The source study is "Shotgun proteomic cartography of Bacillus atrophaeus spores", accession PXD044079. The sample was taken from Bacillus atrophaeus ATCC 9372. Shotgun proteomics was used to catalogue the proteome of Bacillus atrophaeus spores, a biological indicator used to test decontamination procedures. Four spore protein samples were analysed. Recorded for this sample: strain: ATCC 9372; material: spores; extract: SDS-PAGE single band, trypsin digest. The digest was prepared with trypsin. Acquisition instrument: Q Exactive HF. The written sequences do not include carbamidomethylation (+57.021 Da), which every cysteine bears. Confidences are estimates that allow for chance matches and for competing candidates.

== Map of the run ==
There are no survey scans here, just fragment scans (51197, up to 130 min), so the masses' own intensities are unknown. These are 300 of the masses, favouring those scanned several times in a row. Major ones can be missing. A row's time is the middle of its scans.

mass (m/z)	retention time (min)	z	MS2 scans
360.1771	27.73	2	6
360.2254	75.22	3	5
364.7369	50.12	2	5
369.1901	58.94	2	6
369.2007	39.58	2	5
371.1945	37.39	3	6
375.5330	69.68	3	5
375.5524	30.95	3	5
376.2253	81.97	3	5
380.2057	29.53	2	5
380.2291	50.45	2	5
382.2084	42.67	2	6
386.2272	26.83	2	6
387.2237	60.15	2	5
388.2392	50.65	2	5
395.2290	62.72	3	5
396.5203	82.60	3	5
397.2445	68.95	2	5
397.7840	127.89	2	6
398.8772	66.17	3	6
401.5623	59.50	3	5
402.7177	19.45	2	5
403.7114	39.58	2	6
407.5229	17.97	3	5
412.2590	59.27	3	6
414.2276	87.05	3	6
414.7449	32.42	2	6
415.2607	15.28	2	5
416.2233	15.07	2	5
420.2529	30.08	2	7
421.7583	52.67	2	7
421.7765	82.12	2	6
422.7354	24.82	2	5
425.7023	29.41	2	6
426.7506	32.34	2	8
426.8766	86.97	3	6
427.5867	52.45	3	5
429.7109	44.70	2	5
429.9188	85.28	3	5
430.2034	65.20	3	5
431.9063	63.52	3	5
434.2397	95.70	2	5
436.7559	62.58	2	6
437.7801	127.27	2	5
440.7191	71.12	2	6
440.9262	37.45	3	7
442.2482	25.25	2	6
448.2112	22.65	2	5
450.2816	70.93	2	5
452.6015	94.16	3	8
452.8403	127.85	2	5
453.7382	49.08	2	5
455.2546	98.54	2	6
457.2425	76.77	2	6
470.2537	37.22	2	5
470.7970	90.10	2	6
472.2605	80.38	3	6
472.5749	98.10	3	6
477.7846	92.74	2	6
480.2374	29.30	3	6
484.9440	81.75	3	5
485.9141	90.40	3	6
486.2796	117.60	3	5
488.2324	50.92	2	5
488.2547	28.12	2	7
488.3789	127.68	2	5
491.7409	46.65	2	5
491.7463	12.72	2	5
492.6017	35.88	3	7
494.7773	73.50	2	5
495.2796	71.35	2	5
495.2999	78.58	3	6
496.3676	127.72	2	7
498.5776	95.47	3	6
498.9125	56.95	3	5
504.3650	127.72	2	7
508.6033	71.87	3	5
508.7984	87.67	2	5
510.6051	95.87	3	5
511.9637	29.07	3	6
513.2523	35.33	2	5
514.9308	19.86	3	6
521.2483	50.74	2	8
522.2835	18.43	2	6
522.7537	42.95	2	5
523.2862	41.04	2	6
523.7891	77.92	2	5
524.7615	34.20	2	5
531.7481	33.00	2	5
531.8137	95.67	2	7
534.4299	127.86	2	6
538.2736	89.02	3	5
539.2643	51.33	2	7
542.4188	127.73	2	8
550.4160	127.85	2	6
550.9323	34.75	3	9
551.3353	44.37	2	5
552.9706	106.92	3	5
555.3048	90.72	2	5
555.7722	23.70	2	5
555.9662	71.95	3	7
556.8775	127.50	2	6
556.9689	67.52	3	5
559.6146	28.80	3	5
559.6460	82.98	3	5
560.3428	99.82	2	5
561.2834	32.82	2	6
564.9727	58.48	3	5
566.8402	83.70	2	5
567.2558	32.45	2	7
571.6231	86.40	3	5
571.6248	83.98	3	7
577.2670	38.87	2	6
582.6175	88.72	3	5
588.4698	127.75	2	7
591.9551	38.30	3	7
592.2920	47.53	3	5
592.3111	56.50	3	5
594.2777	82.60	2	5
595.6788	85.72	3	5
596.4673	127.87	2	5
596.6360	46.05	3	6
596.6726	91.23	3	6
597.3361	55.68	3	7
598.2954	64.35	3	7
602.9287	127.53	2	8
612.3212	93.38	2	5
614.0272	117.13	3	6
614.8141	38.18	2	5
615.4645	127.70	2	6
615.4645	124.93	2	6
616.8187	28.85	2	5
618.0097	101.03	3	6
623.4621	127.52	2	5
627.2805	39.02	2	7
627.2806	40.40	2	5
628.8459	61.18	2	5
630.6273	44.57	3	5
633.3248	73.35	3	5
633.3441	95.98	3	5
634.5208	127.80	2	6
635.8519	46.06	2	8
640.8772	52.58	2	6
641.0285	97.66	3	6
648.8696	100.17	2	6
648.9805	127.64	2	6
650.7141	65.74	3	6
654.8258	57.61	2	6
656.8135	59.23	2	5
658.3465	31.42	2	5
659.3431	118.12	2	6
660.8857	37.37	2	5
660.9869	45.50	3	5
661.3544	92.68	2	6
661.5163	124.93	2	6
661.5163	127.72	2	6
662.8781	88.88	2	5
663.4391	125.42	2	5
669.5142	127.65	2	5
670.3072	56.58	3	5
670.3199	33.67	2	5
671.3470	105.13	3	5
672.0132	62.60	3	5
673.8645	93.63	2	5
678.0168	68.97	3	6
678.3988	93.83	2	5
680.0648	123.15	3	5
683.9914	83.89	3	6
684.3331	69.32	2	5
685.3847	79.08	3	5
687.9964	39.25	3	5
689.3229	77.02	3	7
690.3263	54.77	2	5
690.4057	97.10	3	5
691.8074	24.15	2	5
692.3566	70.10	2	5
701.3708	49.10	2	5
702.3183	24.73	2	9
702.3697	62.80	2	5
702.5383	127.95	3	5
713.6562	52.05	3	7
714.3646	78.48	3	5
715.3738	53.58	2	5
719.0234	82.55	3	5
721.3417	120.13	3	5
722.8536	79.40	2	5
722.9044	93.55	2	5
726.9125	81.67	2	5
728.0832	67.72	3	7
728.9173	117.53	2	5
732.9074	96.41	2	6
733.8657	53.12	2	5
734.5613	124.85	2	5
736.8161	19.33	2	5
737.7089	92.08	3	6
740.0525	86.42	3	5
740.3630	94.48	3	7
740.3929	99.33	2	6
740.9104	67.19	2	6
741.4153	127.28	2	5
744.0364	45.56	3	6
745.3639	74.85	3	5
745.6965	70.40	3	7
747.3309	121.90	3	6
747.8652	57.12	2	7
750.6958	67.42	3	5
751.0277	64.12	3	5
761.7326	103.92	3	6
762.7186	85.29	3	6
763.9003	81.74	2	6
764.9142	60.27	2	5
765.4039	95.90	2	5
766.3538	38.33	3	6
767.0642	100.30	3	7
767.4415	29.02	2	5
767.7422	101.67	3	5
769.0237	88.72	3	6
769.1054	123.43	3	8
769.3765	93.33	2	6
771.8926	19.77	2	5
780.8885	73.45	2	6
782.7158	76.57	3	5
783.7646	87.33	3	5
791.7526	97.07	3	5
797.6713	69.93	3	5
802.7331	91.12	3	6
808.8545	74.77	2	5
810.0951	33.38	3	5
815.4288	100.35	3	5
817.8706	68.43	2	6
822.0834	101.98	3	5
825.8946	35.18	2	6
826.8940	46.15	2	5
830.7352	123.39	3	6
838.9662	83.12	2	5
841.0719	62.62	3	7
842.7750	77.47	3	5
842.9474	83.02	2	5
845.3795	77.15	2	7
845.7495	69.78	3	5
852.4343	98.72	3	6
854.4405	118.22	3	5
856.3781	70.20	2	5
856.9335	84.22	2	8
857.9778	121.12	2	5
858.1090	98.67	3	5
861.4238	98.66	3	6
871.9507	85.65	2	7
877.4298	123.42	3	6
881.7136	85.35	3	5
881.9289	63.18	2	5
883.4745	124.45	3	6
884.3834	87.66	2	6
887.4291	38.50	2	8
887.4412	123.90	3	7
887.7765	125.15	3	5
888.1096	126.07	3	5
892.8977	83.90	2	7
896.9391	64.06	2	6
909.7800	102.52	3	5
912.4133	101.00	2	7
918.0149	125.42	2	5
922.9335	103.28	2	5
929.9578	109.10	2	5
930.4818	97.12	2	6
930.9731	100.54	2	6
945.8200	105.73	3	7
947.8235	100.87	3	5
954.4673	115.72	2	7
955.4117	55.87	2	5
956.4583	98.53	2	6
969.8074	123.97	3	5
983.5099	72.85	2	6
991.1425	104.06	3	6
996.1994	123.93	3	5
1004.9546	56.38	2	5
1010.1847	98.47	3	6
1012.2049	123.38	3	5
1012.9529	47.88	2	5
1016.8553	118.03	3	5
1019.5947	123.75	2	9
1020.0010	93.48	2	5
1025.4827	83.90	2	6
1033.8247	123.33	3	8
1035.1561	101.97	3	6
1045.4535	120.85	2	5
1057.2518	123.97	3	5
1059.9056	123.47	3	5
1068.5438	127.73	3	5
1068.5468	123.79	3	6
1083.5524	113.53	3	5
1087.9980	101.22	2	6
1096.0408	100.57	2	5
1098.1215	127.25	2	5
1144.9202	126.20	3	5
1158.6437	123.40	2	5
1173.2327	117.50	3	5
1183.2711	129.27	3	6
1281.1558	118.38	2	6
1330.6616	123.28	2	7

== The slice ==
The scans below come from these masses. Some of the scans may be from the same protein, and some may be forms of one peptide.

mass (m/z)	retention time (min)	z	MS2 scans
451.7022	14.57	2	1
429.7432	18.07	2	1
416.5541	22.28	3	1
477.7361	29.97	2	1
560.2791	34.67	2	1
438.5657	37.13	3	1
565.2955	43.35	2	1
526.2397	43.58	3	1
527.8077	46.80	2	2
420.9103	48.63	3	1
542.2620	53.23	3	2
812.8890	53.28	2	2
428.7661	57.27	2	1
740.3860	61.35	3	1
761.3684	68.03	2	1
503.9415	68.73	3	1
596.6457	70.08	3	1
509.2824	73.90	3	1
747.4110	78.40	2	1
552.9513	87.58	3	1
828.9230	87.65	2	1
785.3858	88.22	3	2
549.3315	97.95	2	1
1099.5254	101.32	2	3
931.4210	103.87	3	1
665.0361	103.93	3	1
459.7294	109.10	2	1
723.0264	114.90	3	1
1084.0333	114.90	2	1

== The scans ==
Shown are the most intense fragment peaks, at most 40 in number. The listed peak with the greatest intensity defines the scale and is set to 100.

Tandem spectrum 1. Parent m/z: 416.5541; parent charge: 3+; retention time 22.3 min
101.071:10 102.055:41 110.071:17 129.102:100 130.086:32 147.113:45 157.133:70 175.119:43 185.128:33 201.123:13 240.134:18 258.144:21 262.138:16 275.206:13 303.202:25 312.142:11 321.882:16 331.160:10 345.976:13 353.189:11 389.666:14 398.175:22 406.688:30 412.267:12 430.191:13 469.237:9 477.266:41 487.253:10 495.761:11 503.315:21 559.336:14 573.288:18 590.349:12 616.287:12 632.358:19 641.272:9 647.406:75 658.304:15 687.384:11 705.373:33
Labelled peaks: 147.113 -> y1+ +K; 303.202 -> y3+ +GV; 503.315 -> y5+ +SI; 632.358 -> y6+ +E; 487.253 -> b4+; 616.287 -> b5+ +E; 129.102 -> y1-H2O+; 130.086 -> y1-NH3+; 240.134 -> b2-NH3+; 469.237 -> b4-H2O+; 101.071 -> imm Q; 102.055 -> imm E
Top candidate: KQETEESIGVK, 99%
From: 2-hydroxyacid dehydrogenase (BATR1942_15240, A0ABN3ZEP6)

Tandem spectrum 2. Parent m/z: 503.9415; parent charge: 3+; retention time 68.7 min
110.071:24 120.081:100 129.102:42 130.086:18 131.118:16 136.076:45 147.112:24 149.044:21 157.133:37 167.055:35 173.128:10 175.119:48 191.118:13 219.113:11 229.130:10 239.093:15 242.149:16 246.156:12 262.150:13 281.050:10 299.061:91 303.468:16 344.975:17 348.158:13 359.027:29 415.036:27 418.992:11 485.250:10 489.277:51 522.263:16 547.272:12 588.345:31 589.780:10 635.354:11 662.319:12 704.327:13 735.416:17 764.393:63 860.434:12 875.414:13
Labelled peaks: 175.119 -> y1+ +R; 262.150 -> y2+ +S; 489.277 -> y4+ +NI; 588.345 -> y5+ +V; 735.416 -> y6+ +F; 662.319 -> b6+; 120.081 -> imm F
Top candidate: LM(+15.99)KDSAIFVNISR, 99%
From: 2-hydroxyacid dehydrogenase (BATR1942_15240, A0ABN3ZEP6)

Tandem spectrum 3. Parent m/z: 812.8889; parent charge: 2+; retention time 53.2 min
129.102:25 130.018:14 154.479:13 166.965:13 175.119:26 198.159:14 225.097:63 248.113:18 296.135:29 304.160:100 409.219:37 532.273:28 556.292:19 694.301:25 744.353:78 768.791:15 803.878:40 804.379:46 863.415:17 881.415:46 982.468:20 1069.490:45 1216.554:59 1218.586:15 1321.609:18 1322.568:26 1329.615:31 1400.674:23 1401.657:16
Labelled peaks: 175.119 -> y1+ +R; 304.160 -> y2+ +E; 532.273 -> y4+ +LD; 982.468 -> y8+; 1069.490 -> y9+ +S; 1216.554 -> y10+ +F; 1400.674 -> y12+ +AL; 225.097 -> b2+ +HS; 296.135 -> b3+ +A; 409.219 -> b4+ +L; 556.292 -> b5+ +F; 744.353 -> b7+ +ST; 881.415 -> b8+ +H; 1321.609 -> b12+; 863.415 -> b8-H2O+; 803.878 -> p-H2O++; 804.379 -> p-NH3++
Top candidate: HSALFSTHPDLDER, 99%
From: Protease HtpX homolog (htpX, A0ABM5LVH3)

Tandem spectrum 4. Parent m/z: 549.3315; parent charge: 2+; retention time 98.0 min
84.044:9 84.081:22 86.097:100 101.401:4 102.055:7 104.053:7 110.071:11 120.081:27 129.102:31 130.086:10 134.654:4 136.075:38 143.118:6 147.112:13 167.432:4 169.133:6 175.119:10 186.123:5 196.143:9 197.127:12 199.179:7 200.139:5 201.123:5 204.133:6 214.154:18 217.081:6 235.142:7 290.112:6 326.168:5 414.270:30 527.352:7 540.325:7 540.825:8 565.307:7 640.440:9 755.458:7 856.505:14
Labelled peaks: 147.112 -> y1+ +K; 414.270 -> y4+ +PGI; 527.352 -> y5+ +L; 640.440 -> y6+ +I; 755.458 -> y7+ +D; 856.505 -> y8+ +T; 129.102 -> y1-H2O+; 130.086 -> y1-NH3+; 326.168 -> b3-NH3+; 214.154 -> a2+; 540.325 -> p-H2O++; 540.825 -> p-NH3++; 217.081 -> internal TD; 84.044 -> imm Q-NH3; 84.081 -> imm K-NH3; 86.097 -> imm L/I
Top candidate: QITDILPGIK, 99%
From: Lyase/dioxygenase (BATR1942_08475, A0ABM5LXH4)

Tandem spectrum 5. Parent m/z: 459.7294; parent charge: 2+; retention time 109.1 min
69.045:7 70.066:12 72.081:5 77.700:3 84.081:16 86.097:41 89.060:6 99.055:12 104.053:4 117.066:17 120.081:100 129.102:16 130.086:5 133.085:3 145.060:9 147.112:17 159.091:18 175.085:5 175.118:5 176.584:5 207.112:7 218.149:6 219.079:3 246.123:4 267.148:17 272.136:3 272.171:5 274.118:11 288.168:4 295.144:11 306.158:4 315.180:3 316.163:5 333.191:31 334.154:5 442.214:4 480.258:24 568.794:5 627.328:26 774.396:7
Labelled peaks: 147.112 -> y1+ +K; 333.191 -> y2+ +W; 480.258 -> y3+ +F; 627.328 -> y4+ +F; 774.396 -> y5+ +F; 145.060 -> b2+ +GS; 129.102 -> y1-H2O+; 130.086 -> y1-NH3+; 315.180 -> y2-H2O+; 316.163 -> y2-NH3+; 274.118 -> b3-H2O+; 117.066 -> a2+; 267.148 -> internal FF-CO; 295.144 -> internal FF; 306.158 -> internal FW-CO; 334.154 -> internal FW; 442.214 -> internal FFF; 84.081 -> imm K-NH3; 120.081 -> imm F; 159.091 -> imm W
Top candidate: GSFFFWK, 99%
From: Lyase/dioxygenase (BATR1942_08475, A0ABM5LXH4)

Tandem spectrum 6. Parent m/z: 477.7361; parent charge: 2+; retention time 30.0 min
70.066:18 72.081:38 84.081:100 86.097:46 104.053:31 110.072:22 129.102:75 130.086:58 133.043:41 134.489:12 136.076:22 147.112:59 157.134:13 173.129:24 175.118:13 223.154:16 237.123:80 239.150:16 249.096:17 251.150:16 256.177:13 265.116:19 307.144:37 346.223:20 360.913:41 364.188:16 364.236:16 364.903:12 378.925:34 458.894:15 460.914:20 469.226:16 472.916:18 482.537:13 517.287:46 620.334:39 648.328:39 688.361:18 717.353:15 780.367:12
Labelled peaks: 147.112 -> y1+ +K; 307.144 -> y2+ +C; 256.177 -> b2+ +VR; 517.287 -> b4+ +FN; 648.328 -> b5+ +M; 129.102 -> y1-H2O+; 130.086 -> y1-NH3+; 239.150 -> b2-NH3+; 620.334 -> a5+; 469.226 -> p-NH3++; 72.081 -> imm V; 84.081 -> imm K-NH3; 104.053 -> imm M; 133.043 -> imm C(cam)
Top candidate: VRFNMCK, 99%
From: 2-hydroxyacid dehydrogenase (BATR1942_15240, A0ABN3ZEP6)

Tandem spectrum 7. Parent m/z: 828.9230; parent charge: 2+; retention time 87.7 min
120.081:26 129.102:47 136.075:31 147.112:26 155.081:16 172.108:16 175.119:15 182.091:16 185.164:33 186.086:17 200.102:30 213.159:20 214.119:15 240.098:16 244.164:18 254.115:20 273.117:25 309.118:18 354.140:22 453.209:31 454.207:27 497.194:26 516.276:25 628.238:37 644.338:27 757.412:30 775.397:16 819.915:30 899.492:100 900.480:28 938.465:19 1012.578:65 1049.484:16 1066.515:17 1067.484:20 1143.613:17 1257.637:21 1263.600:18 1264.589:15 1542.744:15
Labelled peaks: 147.112 -> y1+ +K; 244.164 -> y2+ +P; 516.276 -> y5+ +GNT; 644.338 -> y6+ +Q; 757.412 -> y7+ +I; 899.492 -> y9+ +AA; 1012.578 -> y10+ +I; 1143.613 -> y11+ +M; 200.102 -> b2+ +QA; 129.102 -> y1-H2O+; 182.091 -> b2-H2O+; 254.115 -> b3-NH3+; 497.194 -> b5-NH3+; 628.238 -> b6-NH3+; 172.108 -> a2+; 819.915 -> p-H2O++; 186.086 -> internal QG; 273.117 -> internal GNT
Top candidate: QAAENMIAAIQGNTPK, 99%
From: 2-hydroxyacid dehydrogenase (BATR1942_15240, A0ABN3ZEP6)

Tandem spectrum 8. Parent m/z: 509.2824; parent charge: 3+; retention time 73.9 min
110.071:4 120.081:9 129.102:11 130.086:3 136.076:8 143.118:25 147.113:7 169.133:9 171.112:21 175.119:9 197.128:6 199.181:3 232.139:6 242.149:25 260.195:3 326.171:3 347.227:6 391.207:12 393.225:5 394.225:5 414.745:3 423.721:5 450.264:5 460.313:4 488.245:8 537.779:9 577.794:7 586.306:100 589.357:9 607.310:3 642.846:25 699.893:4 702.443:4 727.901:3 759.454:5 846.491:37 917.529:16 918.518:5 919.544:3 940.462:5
Labelled peaks: 175.119 -> y1+ +R; 232.139 -> y2+ +G; 423.721 -> y7++; 488.245 -> y8++ +E; 537.779 -> y9++ +V; 586.306 -> y10++ +P; 642.846 -> y11++ +L; 727.901 -> y13++ +GI; 242.149 -> b3+ +AGI; 577.794 -> y10-NH3++; 169.133 -> internal PV-CO; 197.128 -> internal PV; 326.171 -> internal PVE
Top candidate: AGILPVEISEREGR, 99%
From: Isomerase (BATR1942_01800, A0ABN3Z5X2)
Probable co-eluting peptide: VASGIELSLK/2 at m/z 508.80, with 147.113 -> y1+; 171.112 -> b2+; 260.195 -> y2+; 347.227 -> y3+; 460.313 -> y4+; 589.357 -> y5+; 759.454 -> y7+; 846.491 -> y8+; 917.529 -> y9+

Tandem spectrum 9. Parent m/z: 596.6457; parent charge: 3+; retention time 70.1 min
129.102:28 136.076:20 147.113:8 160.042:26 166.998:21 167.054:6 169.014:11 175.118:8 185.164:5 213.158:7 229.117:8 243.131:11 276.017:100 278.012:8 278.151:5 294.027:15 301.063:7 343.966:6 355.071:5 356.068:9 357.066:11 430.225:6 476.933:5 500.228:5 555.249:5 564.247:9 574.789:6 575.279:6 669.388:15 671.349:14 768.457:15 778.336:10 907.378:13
Labelled peaks: 147.113 -> y1+ +K; 278.151 -> y2+ +M; 778.336 -> y6+; 907.378 -> y7+ +E; 669.388 -> b7+; 768.457 -> b8+ +V; 129.102 -> y1-H2O+
Top candidate: AGKVEIAVLEENQEMK, 90%
From: Isomerase (BATR1942_01800, A0ABN3Z5X2)

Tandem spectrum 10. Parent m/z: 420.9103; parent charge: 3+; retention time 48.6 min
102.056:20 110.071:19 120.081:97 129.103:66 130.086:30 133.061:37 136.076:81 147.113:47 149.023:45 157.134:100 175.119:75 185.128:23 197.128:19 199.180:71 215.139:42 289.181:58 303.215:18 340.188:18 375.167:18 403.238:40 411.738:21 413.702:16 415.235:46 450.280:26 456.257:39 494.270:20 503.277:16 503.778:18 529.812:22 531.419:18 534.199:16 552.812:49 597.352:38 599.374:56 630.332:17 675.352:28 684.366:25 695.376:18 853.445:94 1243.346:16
Labelled peaks: 175.119 -> y1+ +R; 289.181 -> y4++ +RFV; 403.238 -> y6++ +LD; 503.277 -> y8++ +AE; 552.812 -> y9++ +V; 456.257 -> b4+; 684.366 -> b6+ +LD; 494.270 -> b8++ +RF; 675.352 -> y5-NH3+; 120.081 -> b2-NH3++; 415.235 -> p-NH3+++; 102.056 -> imm E; 503.778 -> y8++ isotope
Top candidate: RVAELDRFVR, 99%
From: 2-hydroxyacid dehydrogenase (BATR1942_15240, A0ABN3ZEP6)

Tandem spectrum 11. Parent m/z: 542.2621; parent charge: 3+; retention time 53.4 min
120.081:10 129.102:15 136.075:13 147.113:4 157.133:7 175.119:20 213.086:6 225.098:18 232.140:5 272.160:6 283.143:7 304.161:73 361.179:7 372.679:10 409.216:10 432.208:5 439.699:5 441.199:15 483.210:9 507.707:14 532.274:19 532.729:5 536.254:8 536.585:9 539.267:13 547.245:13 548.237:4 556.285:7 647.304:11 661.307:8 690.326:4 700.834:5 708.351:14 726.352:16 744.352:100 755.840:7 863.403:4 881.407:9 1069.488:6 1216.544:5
The same neutral mass as scan 3, in a different charge state and at about the same time. The peaks in common include scan 3's b2+, b4+, b5+, y1+, y2+, y4+, y9+ and y10+.
Labelled peaks: 175.119 -> y1+ +R; 304.161 -> y2+ +E; 532.274 -> y4+ +LD; 647.304 -> y5+ +D; 744.352 -> y6+ +P; 372.679 -> y6++; 881.407 -> y7+ +H; 1069.488 -> y9+ +ST; 1216.544 -> y10+ +F; 700.834 -> y12++ +AL; 225.098 -> b2+ +HS; 409.216 -> b4+ +AL; 556.285 -> b5+ +F; 661.307 -> b12++; 726.352 -> b7-H2O+; 863.403 -> b8-H2O+; 432.208 -> b8-H2O++; 536.254 -> p-H2O+++; 536.585 -> p-NH3+++; 213.086 -> internal PD; 272.160 -> internal SAL; 441.199 -> internal PDLD; 120.081 -> imm F
Top candidate: HSALFSTHPDLDER, 99%
From: Protease HtpX homolog (htpX, A0ABM5LVH3)

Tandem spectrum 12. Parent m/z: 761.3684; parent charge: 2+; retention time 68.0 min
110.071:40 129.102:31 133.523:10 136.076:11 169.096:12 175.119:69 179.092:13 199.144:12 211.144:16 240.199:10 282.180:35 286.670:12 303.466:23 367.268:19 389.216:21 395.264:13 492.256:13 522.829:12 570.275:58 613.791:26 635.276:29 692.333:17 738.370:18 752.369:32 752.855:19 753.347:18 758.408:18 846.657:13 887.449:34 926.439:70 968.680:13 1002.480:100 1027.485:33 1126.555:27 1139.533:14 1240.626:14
Labelled peaks: 175.119 -> y1+ +R; 389.216 -> y3+ +VD; 758.408 -> y6+ +QQL; 887.449 -> y7+ +E; 1002.480 -> y8+ +D; 1139.533 -> y9+ +H; 570.275 -> y9++; 613.791 -> y10++ +S; 635.276 -> b6+; 752.369 -> p-H2O++; 752.855 -> p-NH3++; 110.071 -> imm H
Top candidate: (-17.03)-QALSHDEQQLVDR, 99%
From: Protease HtpX homolog (htpX, A0ABM5LVH3)

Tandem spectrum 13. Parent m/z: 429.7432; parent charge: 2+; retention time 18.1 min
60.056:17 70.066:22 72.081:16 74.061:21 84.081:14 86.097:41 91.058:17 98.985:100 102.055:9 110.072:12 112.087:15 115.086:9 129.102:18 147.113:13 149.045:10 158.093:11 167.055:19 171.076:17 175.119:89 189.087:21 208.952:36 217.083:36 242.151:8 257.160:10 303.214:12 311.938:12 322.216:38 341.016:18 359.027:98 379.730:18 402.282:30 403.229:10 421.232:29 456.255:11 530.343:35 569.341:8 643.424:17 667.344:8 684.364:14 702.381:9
Compared with scan 10, this peptide measures about 402.24 Da lighter. Shared peaks include scan 10's b4+, b6+ and y1+.
Labelled peaks: 175.119 -> y1+ +R; 403.229 -> y3+ +LD; 702.381 -> y6+ +VAE; 456.255 -> b4+; 569.341 -> b5+ +L; 684.364 -> b6+ +D; 158.093 -> y1-NH3+; 667.344 -> b6-NH3+; 421.232 -> p-NH3++; 72.081 -> imm V; 86.097 -> imm L/I; 102.055 -> imm E; 112.087 -> imm R-NH3
Top candidate: RVAELDR, 98%
From: 2-hydroxyacid dehydrogenase (BATR1942_15240, A0ABN3ZEP6)

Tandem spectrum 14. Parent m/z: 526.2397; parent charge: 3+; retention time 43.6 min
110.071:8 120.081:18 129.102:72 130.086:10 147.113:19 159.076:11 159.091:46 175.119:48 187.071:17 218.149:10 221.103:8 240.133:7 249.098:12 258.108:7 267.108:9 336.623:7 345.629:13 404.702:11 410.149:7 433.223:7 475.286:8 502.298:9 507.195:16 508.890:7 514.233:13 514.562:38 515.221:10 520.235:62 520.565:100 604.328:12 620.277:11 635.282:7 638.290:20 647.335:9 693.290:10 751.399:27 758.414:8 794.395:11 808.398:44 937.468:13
Labelled peaks: none made
Top candidate: unknown

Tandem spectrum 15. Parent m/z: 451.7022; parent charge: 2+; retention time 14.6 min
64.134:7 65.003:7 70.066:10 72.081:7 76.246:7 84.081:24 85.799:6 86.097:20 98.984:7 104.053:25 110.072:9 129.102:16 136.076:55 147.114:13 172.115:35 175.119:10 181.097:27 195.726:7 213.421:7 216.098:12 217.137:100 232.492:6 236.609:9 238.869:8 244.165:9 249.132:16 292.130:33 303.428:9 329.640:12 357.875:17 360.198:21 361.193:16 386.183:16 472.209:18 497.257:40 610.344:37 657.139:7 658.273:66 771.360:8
Labelled peaks: 175.119 -> y1+ +R; 472.209 -> y3+ +HC; 658.273 -> y5+ +GE; 329.640 -> y5++; 771.360 -> y6+ +I; 386.183 -> y6++; 217.137 -> a2+; 86.097 -> imm L/I; 104.053 -> imm M; 110.072 -> imm H
Top candidate: MIGEHCR, 98%
From: 2-hydroxyacid dehydrogenase (BATR1942_15240, A0ABN3ZEP6)

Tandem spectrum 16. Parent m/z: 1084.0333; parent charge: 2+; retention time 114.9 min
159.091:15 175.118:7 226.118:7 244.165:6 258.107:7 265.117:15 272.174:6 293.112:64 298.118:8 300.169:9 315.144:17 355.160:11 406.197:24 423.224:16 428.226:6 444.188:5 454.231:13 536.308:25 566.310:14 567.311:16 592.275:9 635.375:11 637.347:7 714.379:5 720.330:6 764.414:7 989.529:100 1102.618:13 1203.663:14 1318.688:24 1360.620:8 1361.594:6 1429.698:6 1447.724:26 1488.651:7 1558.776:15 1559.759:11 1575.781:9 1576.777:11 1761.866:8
Labelled peaks: 423.224 -> y3+ +FEK; 536.308 -> y4+ +L; 635.375 -> y5+ +V; 764.414 -> y6+ +E; 989.529 -> y8+ +PQ; 1102.618 -> y9+ +L; 1203.663 -> y10+ +T; 1318.688 -> y11+ +D; 1447.724 -> y12+ +E; 1575.781 -> y13+ +Q; 1761.866 -> y14+ +W; 293.112 -> b2+ +YE; 406.197 -> b3+ +I; 592.275 -> b4+ +W; 720.330 -> b5+ +Q; 1558.776 -> y13-NH3+; 265.117 -> a2+; 226.118 -> internal PQ; 258.107 -> internal QE; 272.174 -> internal IW-CO; 300.169 -> internal IW; 315.144 -> internal WQ; 355.160 -> internal PQE; 428.226 -> internal IWQ; 444.188 -> internal WQE; 454.231 -> internal PQEV; 567.311 -> internal PQEVL; 714.379 -> internal PQEVLF; 159.091 -> imm W; 1576.777 -> y13+ isotope
Top candidate: YEIWQEDTLPQEVLFEK, 99%
From: 2-hydroxyacid dehydrogenase (BATR1942_15240, A0ABN3ZEP6)

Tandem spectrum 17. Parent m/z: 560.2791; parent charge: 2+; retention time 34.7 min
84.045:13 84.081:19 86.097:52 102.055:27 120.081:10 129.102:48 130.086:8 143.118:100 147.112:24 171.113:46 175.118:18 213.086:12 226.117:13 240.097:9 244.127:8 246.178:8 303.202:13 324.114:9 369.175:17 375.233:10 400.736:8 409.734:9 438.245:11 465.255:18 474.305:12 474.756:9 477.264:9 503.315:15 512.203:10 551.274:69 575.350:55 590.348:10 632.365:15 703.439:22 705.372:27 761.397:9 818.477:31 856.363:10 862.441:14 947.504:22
Against scan 1, this peptide measures about 128.10 Da lighter. Recurring here: scan 1's y1+, y3+, y5+ and y6+.
Labelled peaks: 147.112 -> y1+ +K; 246.178 -> y2+ +V; 303.202 -> y3+ +G; 503.315 -> y5+ +SI; 632.365 -> y6+ +E; 761.397 -> y7+ +E; 862.441 -> y8+ +T; 129.102 -> y1-H2O+; 130.086 -> y1-NH3+; 240.097 -> b2-H2O+; 856.363 -> b8-H2O+; 551.274 -> p-H2O++; 84.045 -> imm E-H2O; 84.081 -> imm K-NH3; 86.097 -> imm L/I; 102.055 -> imm E
Top candidate: QETEESIGVK, 99%
From: 2-hydroxyacid dehydrogenase (BATR1942_15240, A0ABN3ZEP6)
Probable co-eluting peptide: GLEDKTVTVR/2 at m/z 559.31, with 171.113 -> b2+; 175.118 -> y1+; 375.233 -> y3+; 575.350 -> y5+; 703.439 -> y6+; 947.504 -> y8+

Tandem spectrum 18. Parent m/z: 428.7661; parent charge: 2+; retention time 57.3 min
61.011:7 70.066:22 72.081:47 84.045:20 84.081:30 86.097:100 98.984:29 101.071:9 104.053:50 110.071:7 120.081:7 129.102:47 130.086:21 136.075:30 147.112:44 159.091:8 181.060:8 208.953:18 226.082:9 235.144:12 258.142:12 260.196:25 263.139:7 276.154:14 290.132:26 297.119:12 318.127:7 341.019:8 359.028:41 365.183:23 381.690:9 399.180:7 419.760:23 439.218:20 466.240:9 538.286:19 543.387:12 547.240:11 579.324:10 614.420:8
Labelled peaks: 147.112 -> y1+ +K; 260.196 -> y2+ +L; 543.387 -> y5+ +IGI; 614.420 -> y6+ +A; 129.102 -> y1-H2O+; 130.086 -> y1-NH3+; 226.082 -> b2-NH3+; 297.119 -> b3-NH3+; 466.240 -> b5-H2O+; 579.324 -> b6-H2O+; 101.071 -> a1+; 419.760 -> p-H2O++; 84.045 -> imm Q-NH3; 84.081 -> imm K-NH3; 86.097 -> imm L/I
Top candidate: QNAIGILK, 99%
From: Motility protein (BATR1942_10835, A0ABM5LZC2)

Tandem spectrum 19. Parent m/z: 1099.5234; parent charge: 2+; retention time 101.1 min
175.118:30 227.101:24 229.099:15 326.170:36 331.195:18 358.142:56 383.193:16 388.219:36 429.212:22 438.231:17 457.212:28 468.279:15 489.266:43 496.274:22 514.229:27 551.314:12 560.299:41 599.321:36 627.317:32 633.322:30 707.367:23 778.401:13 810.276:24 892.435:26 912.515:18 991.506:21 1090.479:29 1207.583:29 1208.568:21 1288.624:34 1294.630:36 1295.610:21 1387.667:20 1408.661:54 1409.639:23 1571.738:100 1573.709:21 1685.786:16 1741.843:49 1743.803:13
Labelled peaks: 331.195 -> y3+ +PSK; 388.219 -> y4+ +G; 489.266 -> y5+ +T; 560.299 -> y6+ +A; 707.367 -> y7+ +F; 778.401 -> y8+ +A; 892.435 -> y9+ +N; 991.506 -> y10+ +V; 1207.583 -> y12+ +SE; 1294.630 -> y13+ +S; 1408.661 -> y14+ +N; 1571.738 -> y15+ +Y; 1741.843 -> y17+ +GI; 229.099 -> b2+ +MP; 358.142 -> b3+ +E; 457.212 -> b4+ +V; 514.229 -> b5+ +G; 627.317 -> b6+ +I; 429.212 -> a4+; 599.321 -> a6+; 227.101 -> internal PE; 326.170 -> internal PEV; 383.193 -> internal PEVG; 496.274 -> internal PEVGI
Top candidate: MPEVGIYNSSEVNAFATGPSK, 99%
From: Protease HtpX homolog (htpX, A0ABM5LVH3)

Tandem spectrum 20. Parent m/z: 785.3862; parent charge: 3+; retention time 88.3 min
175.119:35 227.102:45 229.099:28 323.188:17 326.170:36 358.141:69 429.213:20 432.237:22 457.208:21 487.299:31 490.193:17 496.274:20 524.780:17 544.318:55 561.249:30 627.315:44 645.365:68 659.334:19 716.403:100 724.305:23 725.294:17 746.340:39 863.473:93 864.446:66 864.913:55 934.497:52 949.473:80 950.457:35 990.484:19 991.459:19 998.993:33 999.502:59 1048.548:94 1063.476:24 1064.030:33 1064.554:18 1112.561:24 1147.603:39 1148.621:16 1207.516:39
Against scan 19, the neutral mass is about 156.10 Da heavier. Shared peaks include that scan's b2+, b3+, b4+ and b6+. Shifted by that mass: scan 19's y3+ to 487.299 (y4+ here), y4+ to 544.318 (y5+ here), y5+ to 645.365 (y6+ here), y6+ to 716.403 (y7+ here), y7+ to 863.473 (y8+ here).
Labelled peaks: 175.119 -> y1+ +R; 487.299 -> y4+ +PSK; 544.318 -> y5+ +G; 645.365 -> y6+ +T; 323.188 -> y6++; 716.403 -> y7+ +A; 863.473 -> y8+ +F; 432.237 -> y8++; 934.497 -> y9+ +A; 1048.548 -> y10+ +N; 524.780 -> y10++; 1147.603 -> y11+ +V; 949.473 -> y18++; 998.993 -> y19++ +V; 229.099 -> b2+ +MP; 358.141 -> b3+ +E; 457.208 -> b4+ +V; 627.315 -> b6+ +GI; 991.459 -> b9+ +YNS; 1207.516 -> b11+ +SE; 990.484 -> y19-NH3++; 429.213 -> a4+; 227.102 -> internal PE; 326.170 -> internal PEV; 496.274 -> internal PEVGI; 659.334 -> internal PEVGIY; 999.502 -> y19++ isotope
Top candidate: MPEVGIYNSSEVNAFATGPSKR, 98%
From: Protease HtpX homolog (htpX, A0ABM5LVH3)

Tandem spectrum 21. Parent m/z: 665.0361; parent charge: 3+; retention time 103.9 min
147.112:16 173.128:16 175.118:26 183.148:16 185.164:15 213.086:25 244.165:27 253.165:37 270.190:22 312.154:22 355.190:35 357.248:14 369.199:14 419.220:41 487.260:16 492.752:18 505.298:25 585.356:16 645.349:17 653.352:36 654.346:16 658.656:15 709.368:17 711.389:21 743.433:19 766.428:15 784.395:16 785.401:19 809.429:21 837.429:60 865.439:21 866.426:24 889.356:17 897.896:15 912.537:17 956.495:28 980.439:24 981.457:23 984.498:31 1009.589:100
Labelled peaks: 147.112 -> y1+ +K; 244.165 -> y2+ +P; 357.248 -> y3+ +L; 585.356 -> y5+ +ID; 912.537 -> y8+ +DVL; 1009.589 -> y9+ +P; 505.298 -> y9++; 270.190 -> b2+ +IR; 709.368 -> b6+; 355.190 -> b6++; 837.429 -> b7+ +Q; 419.220 -> b7++; 984.498 -> b8+ +F; 492.752 -> b8++; 253.165 -> b2-NH3+; 175.118 -> b3-H2O++; 809.429 -> a7+; 213.086 -> internal PD; 312.154 -> internal PDV; 653.352 -> internal PDVLID
Top candidate: IRPNNNQFPDVLIDLPK, 99%
From: Isomerase (BATR1942_01800, A0ABN3Z5X2)

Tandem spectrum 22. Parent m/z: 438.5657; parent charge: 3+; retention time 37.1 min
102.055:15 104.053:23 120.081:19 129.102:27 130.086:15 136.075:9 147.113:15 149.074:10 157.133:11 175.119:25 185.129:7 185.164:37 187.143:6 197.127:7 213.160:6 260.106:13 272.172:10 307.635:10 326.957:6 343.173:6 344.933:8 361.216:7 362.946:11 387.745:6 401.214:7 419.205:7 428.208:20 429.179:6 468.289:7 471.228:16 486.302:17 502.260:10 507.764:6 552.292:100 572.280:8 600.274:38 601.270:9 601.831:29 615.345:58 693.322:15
Labelled peaks: 175.119 -> y1+ +R; 272.172 -> y2+ +P; 486.302 -> y4+ +LT; 615.345 -> y5+ +E; 343.173 -> b3+ +RAD; 471.228 -> b4+ +Q; 600.274 -> b5+ +E; 468.289 -> y4-H2O+; 572.280 -> a5+; 102.055 -> imm E
Top candidate: RADQEVELTPR, 99%
From: Two-component response regulator (YkoH) (BATR1942_04345, A0ABN3ZAB2)

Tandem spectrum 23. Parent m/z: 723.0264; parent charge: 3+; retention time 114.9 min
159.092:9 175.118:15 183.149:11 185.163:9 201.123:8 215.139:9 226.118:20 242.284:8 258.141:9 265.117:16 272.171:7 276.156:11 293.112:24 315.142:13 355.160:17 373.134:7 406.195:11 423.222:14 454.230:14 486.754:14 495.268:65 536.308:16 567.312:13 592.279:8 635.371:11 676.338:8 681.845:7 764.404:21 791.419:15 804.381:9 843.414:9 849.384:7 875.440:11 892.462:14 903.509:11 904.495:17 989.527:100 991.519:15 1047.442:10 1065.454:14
The same neutral mass as scan 16, in a different charge state and at about the same time. Shared peaks include that scan's b2+, b3+, b4+, y3+, y4+, y5+, y6+ and y8+.
Labelled peaks: 276.156 -> y2+ +EK; 423.222 -> y3+ +F; 536.308 -> y4+ +L; 635.371 -> y5+ +V; 764.404 -> y6+ +E; 892.462 -> y7+ +Q; 989.527 -> y8+ +P; 495.268 -> y8++; 293.112 -> b2+ +YE; 406.195 -> b3+ +I; 592.279 -> b4+ +W; 849.384 -> b6+ +QE; 1065.454 -> b8+ +DT; 258.141 -> y2-H2O+; 875.440 -> y7-NH3+; 486.754 -> y8-NH3++; 1047.442 -> b8-H2O+; 265.117 -> a2+; 215.139 -> internal TL; 226.118 -> internal PQ; 315.142 -> internal WQ; 355.160 -> internal PQE; 373.134 -> internal QED; 454.230 -> internal PQEV; 567.312 -> internal PQEVL; 159.092 -> imm W
Top candidate: YEIWQEDTLPQEVLFEK, 99%
From: 2-hydroxyacid dehydrogenase (BATR1942_15240, A0ABN3ZEP6)

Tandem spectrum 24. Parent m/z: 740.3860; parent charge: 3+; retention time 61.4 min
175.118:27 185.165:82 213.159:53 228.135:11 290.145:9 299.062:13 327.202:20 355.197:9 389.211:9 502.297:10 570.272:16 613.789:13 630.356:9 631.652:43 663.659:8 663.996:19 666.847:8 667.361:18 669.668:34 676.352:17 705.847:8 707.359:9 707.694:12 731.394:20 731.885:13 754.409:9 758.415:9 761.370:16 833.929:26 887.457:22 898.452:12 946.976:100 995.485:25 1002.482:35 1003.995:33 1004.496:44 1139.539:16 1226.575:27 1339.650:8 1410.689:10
Against scan 12, this peptide measures about 697.41 Da heavier. The peaks in common include scan 12's y1+, y3+, y6+, y7+, y8+, y9+, y9++ and y10++.
Labelled peaks: 175.118 -> y1+ +R; 290.145 -> y2+ +D; 389.211 -> y3+ +V; 502.297 -> y4+ +L; 630.356 -> y5+ +Q; 758.415 -> y6+ +Q; 887.457 -> y7+ +E; 1002.482 -> y8+ +D; 1139.539 -> y9+ +H; 570.272 -> y9++; 1226.575 -> y10+ +S; 613.789 -> y10++; 1339.650 -> y11+ +L; 1410.689 -> y12+ +A; 705.847 -> y12++; 833.929 -> y14++ +KQ; 898.452 -> y15++ +E; 946.976 -> y16++ +P; 631.652 -> y16+++; 1003.995 -> y17++ +N; 669.668 -> y17+++; 707.359 -> y18+++ +L; 213.159 -> b2+ +VL; 327.202 -> b3+ +N; 666.847 -> b12++; 761.370 -> y13-NH3++; 995.485 -> y17-NH3++; 185.165 -> a2+; 228.135 -> internal LN; 355.197 -> internal PEK; 707.694 -> y18+++ isotope; 1004.496 -> y17++ isotope
Top candidate: VLNPEKQALSHDEQQLVDR, 99%
From: Protease HtpX homolog (htpX, A0ABM5LVH3)

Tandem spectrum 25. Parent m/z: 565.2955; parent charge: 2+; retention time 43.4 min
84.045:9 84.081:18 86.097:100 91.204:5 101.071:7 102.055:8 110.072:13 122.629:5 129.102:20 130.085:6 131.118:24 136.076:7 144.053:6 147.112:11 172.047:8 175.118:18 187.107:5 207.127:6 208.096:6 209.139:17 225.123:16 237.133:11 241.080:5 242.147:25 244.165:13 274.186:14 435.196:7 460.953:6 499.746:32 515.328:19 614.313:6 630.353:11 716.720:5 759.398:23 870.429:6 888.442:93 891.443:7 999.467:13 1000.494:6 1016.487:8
Labelled peaks: 175.118 -> y1+ +R; 274.186 -> y2+ +V; 515.328 -> y4+ +QI; 630.353 -> y5+ +D; 759.398 -> y6+ +E; 888.442 -> y7+ +E; 1016.487 -> y8+ +Q; 242.147 -> b2+ +IQ; 870.429 -> y7-H2O+; 999.467 -> y8-NH3+; 499.746 -> y8-H2O++; 225.123 -> b2-NH3+; 84.045 -> imm E-H2O; 86.097 -> imm L/I; 101.071 -> imm Q; 102.055 -> imm E
Top candidate: IQEEDQIVR, 99%
From: Lyase/dioxygenase (BATR1942_08475, A0ABM5LXH4)

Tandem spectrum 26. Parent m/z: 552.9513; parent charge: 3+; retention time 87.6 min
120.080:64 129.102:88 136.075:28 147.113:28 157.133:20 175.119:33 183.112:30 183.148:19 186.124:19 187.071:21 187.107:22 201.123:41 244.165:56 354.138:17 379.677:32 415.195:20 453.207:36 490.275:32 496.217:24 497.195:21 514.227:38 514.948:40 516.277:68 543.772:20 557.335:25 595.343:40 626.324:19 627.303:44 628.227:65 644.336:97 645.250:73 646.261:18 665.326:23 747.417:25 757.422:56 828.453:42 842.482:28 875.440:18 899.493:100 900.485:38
Same neutral mass as scan 7, in a different charge state and at about the same time. Recurring here: scan 7's y1+, y2+, y5+, y6+, y7+ and y9+.
Labelled peaks: 147.113 -> y1+ +K; 244.165 -> y2+ +P; 516.277 -> y5+ +GNT; 644.336 -> y6+ +Q; 757.422 -> y7+ +I; 828.453 -> y8+ +A; 899.493 -> y9+ +A; 514.227 -> b5+; 129.102 -> y1-H2O+; 626.324 -> y6-H2O+; 627.303 -> y6-NH3+; 496.217 -> b5-H2O+; 497.195 -> b5-NH3+
Top candidate: QAAENMIAAIQGNTPK, 99%
From: 2-hydroxyacid dehydrogenase (BATR1942_15240, A0ABN3ZEP6)

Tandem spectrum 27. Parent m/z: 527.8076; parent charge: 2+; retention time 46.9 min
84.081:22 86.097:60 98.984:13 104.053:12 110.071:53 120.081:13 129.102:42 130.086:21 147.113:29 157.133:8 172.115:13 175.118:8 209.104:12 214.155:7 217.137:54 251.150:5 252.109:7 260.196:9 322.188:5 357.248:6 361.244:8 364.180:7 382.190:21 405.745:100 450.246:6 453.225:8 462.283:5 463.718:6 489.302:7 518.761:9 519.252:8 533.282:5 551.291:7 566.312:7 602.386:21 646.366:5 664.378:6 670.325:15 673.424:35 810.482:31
Labelled peaks: 147.113 -> y1+ +K; 260.196 -> y2+ +L; 361.244 -> y3+ +T; 489.302 -> y4+ +Q; 602.386 -> y5+ +L; 673.424 -> y6+ +A; 810.482 -> y7+ +H; 405.745 -> y7++; 462.283 -> y8++ +I; 382.190 -> b3+ +MIH; 453.225 -> b4+ +A; 566.312 -> b5+ +L; 129.102 -> y1-H2O+; 130.086 -> y1-NH3+; 364.180 -> b3-H2O+; 217.137 -> a2+; 209.104 -> internal HA; 251.150 -> internal IH; 322.188 -> internal IHA; 450.246 -> internal HALQ; 84.081 -> imm K-NH3; 86.097 -> imm L/I; 104.053 -> imm M; 110.071 -> imm H
Top candidate: MIHALQTLK, 99%
From: Protease HtpX homolog (htpX, A0ABM5LVH3)

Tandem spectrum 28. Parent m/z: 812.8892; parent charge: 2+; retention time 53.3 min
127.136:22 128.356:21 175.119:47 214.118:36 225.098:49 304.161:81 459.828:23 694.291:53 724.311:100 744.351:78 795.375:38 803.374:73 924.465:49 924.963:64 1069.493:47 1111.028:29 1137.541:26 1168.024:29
The same precursor as scan 3 and at about the same time. The peaks in common include that scan's b2+, y1+, y2+ and y9+.
Labelled peaks: 175.119 -> y1+ +R; 304.161 -> y2+ +E; 744.351 -> y6+; 1069.493 -> y9+ +STH; 225.098 -> b2+ +HS
Top candidate: HSALFSTHPDLDER, 90%
From: Protease HtpX homolog (htpX, A0ABM5LVH3)

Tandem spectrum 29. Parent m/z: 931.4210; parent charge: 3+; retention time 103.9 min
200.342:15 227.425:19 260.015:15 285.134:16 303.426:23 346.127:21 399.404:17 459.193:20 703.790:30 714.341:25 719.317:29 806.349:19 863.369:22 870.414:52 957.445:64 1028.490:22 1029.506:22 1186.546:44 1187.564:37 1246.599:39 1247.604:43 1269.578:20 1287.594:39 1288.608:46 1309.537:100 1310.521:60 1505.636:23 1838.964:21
Labelled peaks: 714.341 -> y6+; 870.414 -> y8+ +GV; 957.445 -> y9+ +S; 1028.490 -> y10+ +A; 1186.546 -> y12+ +GT; 1287.594 -> y13+ +T; 285.134 -> b2+ +HF; 459.193 -> b4+ +SS; 719.317 -> b6+ +PY; 806.349 -> b7+ +S; 863.369 -> b8+ +G; 1309.537 -> b12+; 703.790 -> b13++ +P; 1505.636 -> b14+ +V; 1269.578 -> y13-H2O+; 1288.608 -> y13+ isotope
Top candidate: HFSSPYSGTTEDPVTGTASGVMAAYMK, 99%
From: Isomerase (BATR1942_01800, A0ABN3Z5X2)

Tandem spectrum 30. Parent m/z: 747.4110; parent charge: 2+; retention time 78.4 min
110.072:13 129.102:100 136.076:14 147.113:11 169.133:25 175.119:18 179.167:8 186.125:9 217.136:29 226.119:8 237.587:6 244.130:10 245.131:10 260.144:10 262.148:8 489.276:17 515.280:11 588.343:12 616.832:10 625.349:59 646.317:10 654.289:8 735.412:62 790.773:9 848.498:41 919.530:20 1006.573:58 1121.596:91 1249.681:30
Compared with scan 2, the neutral mass is about 16.00 Da lighter. The peaks in common include that scan's y1+, y2+, y4+, y5+ and y6+. Shifted by that mass: scan 2's b6+ to 646.317.
Labelled peaks: 175.119 -> y1+ +R; 262.148 -> y2+ +S; 489.276 -> y4+ +NI; 588.343 -> y5+ +V; 735.412 -> y6+ +F; 848.498 -> y7+ +I; 919.530 -> y8+ +A; 1006.573 -> y9+ +S; 1121.596 -> y10+ +D; 1249.681 -> y11+ +K; 625.349 -> y11++; 245.131 -> b2+ +LM; 646.317 -> b6+; 616.832 -> b11++; 217.136 -> a2+; 244.130 -> internal KD; 260.144 -> internal MK
Top candidate: LMKDSAIFVNISR, 99%
From: 2-hydroxyacid dehydrogenase (BATR1942_15240, A0ABN3ZEP6)

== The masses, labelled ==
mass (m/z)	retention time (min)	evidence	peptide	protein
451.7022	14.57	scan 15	MIGEHCR	2-hydroxyacid dehydrogenase (A0ABN3ZEP6)
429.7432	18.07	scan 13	RVAELDR	2-hydroxyacid dehydrogenase (A0ABN3ZEP6)
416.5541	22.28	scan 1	KQETEESIGVK	2-hydroxyacid dehydrogenase (A0ABN3ZEP6)
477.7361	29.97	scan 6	VRFNMCK	2-hydroxyacid dehydrogenase (A0ABN3ZEP6)
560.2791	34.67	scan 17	QETEESIGVK	2-hydroxyacid dehydrogenase (A0ABN3ZEP6)
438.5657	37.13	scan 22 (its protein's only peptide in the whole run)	RADQEVELTPR	Two-component response regulator (YkoH) (A0ABN3ZAB2) (rests on one peptide)
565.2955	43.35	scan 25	IQEEDQIVR	Lyase/dioxygenase (A0ABM5LXH4)
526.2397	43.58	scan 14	no label	-
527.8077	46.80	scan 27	MIHALQTLK	htpX
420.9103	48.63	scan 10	RVAELDRFVR	2-hydroxyacid dehydrogenase (A0ABN3ZEP6)
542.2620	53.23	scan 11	HSALFSTHPDLDER	htpX
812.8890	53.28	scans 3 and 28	HSALFSTHPDLDER	htpX
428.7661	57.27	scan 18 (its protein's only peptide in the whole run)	QNAIGILK	Motility protein (A0ABM5LZC2) (rests on one peptide)
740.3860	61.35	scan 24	VLNPEKQALSHDEQQLVDR	htpX
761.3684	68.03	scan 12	(-17.03)-QALSHDEQQLVDR	htpX
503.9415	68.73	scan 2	LM(+15.99)KDSAIFVNISR	2-hydroxyacid dehydrogenase (A0ABN3ZEP6)
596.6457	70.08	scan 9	AGKVEIAVLEENQEMK	Isomerase (A0ABN3Z5X2)
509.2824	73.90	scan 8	AGILPVEISEREGR	Isomerase (A0ABN3Z5X2)
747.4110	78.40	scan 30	LMKDSAIFVNISR	2-hydroxyacid dehydrogenase (A0ABN3ZEP6)
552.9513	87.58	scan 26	QAAENMIAAIQGNTPK	2-hydroxyacid dehydrogenase (A0ABN3ZEP6)
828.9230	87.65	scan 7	QAAENMIAAIQGNTPK	2-hydroxyacid dehydrogenase (A0ABN3ZEP6)
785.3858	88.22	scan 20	MPEVGIYNSSEVNAFATGPSKR	htpX
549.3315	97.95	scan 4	QITDILPGIK	Lyase/dioxygenase (A0ABM5LXH4)
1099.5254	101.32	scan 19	MPEVGIYNSSEVNAFATGPSK	htpX
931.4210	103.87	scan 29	HFSSPYSGTTEDPVTGTASGVMAAYMK	Isomerase (A0ABN3Z5X2)
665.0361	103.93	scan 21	IRPNNNQFPDVLIDLPK	Isomerase (A0ABN3Z5X2)
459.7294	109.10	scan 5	GSFFFWK	Lyase/dioxygenase (A0ABM5LXH4)
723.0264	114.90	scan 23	YEIWQEDTLPQEVLFEK	2-hydroxyacid dehydrogenase (A0ABN3ZEP6)
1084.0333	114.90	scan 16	YEIWQEDTLPQEVLFEK	2-hydroxyacid dehydrogenase (A0ABN3ZEP6)

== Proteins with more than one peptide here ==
- Scans 1, 2, 6, 7, 10, 13, 15, 16, 17, 23, 26 and 30: 9 peptides of 2-hydroxyacid dehydrogenase (BATR1942_15240, A0ABN3ZEP6). These scans cover residues 18-41, 119-128, 182-192, 227-239 and 295-317 of its 324 residues.
- Scans 3, 11, 12, 19, 20, 24, 27 and 28: 6 peptides of Protease HtpX homolog (htpX, A0ABM5LVH3). These scans cover residues 78-96, 109-130, 246-254 and 278-291 of its 298 residues.
- Scans 4, 5 and 25: 3 peptides of Lyase/dioxygenase (BATR1942_08475, A0ABM5LXH4). These scans cover residues 87-93, 177-185 and 295-304 of its 307 residues.
- Scans 8, 9, 21 and 29: 4 peptides of Isomerase (BATR1942_01800, A0ABN3Z5X2). These scans cover residues 102-115, 177-193, 214-240 and 261-276 of its 293 residues.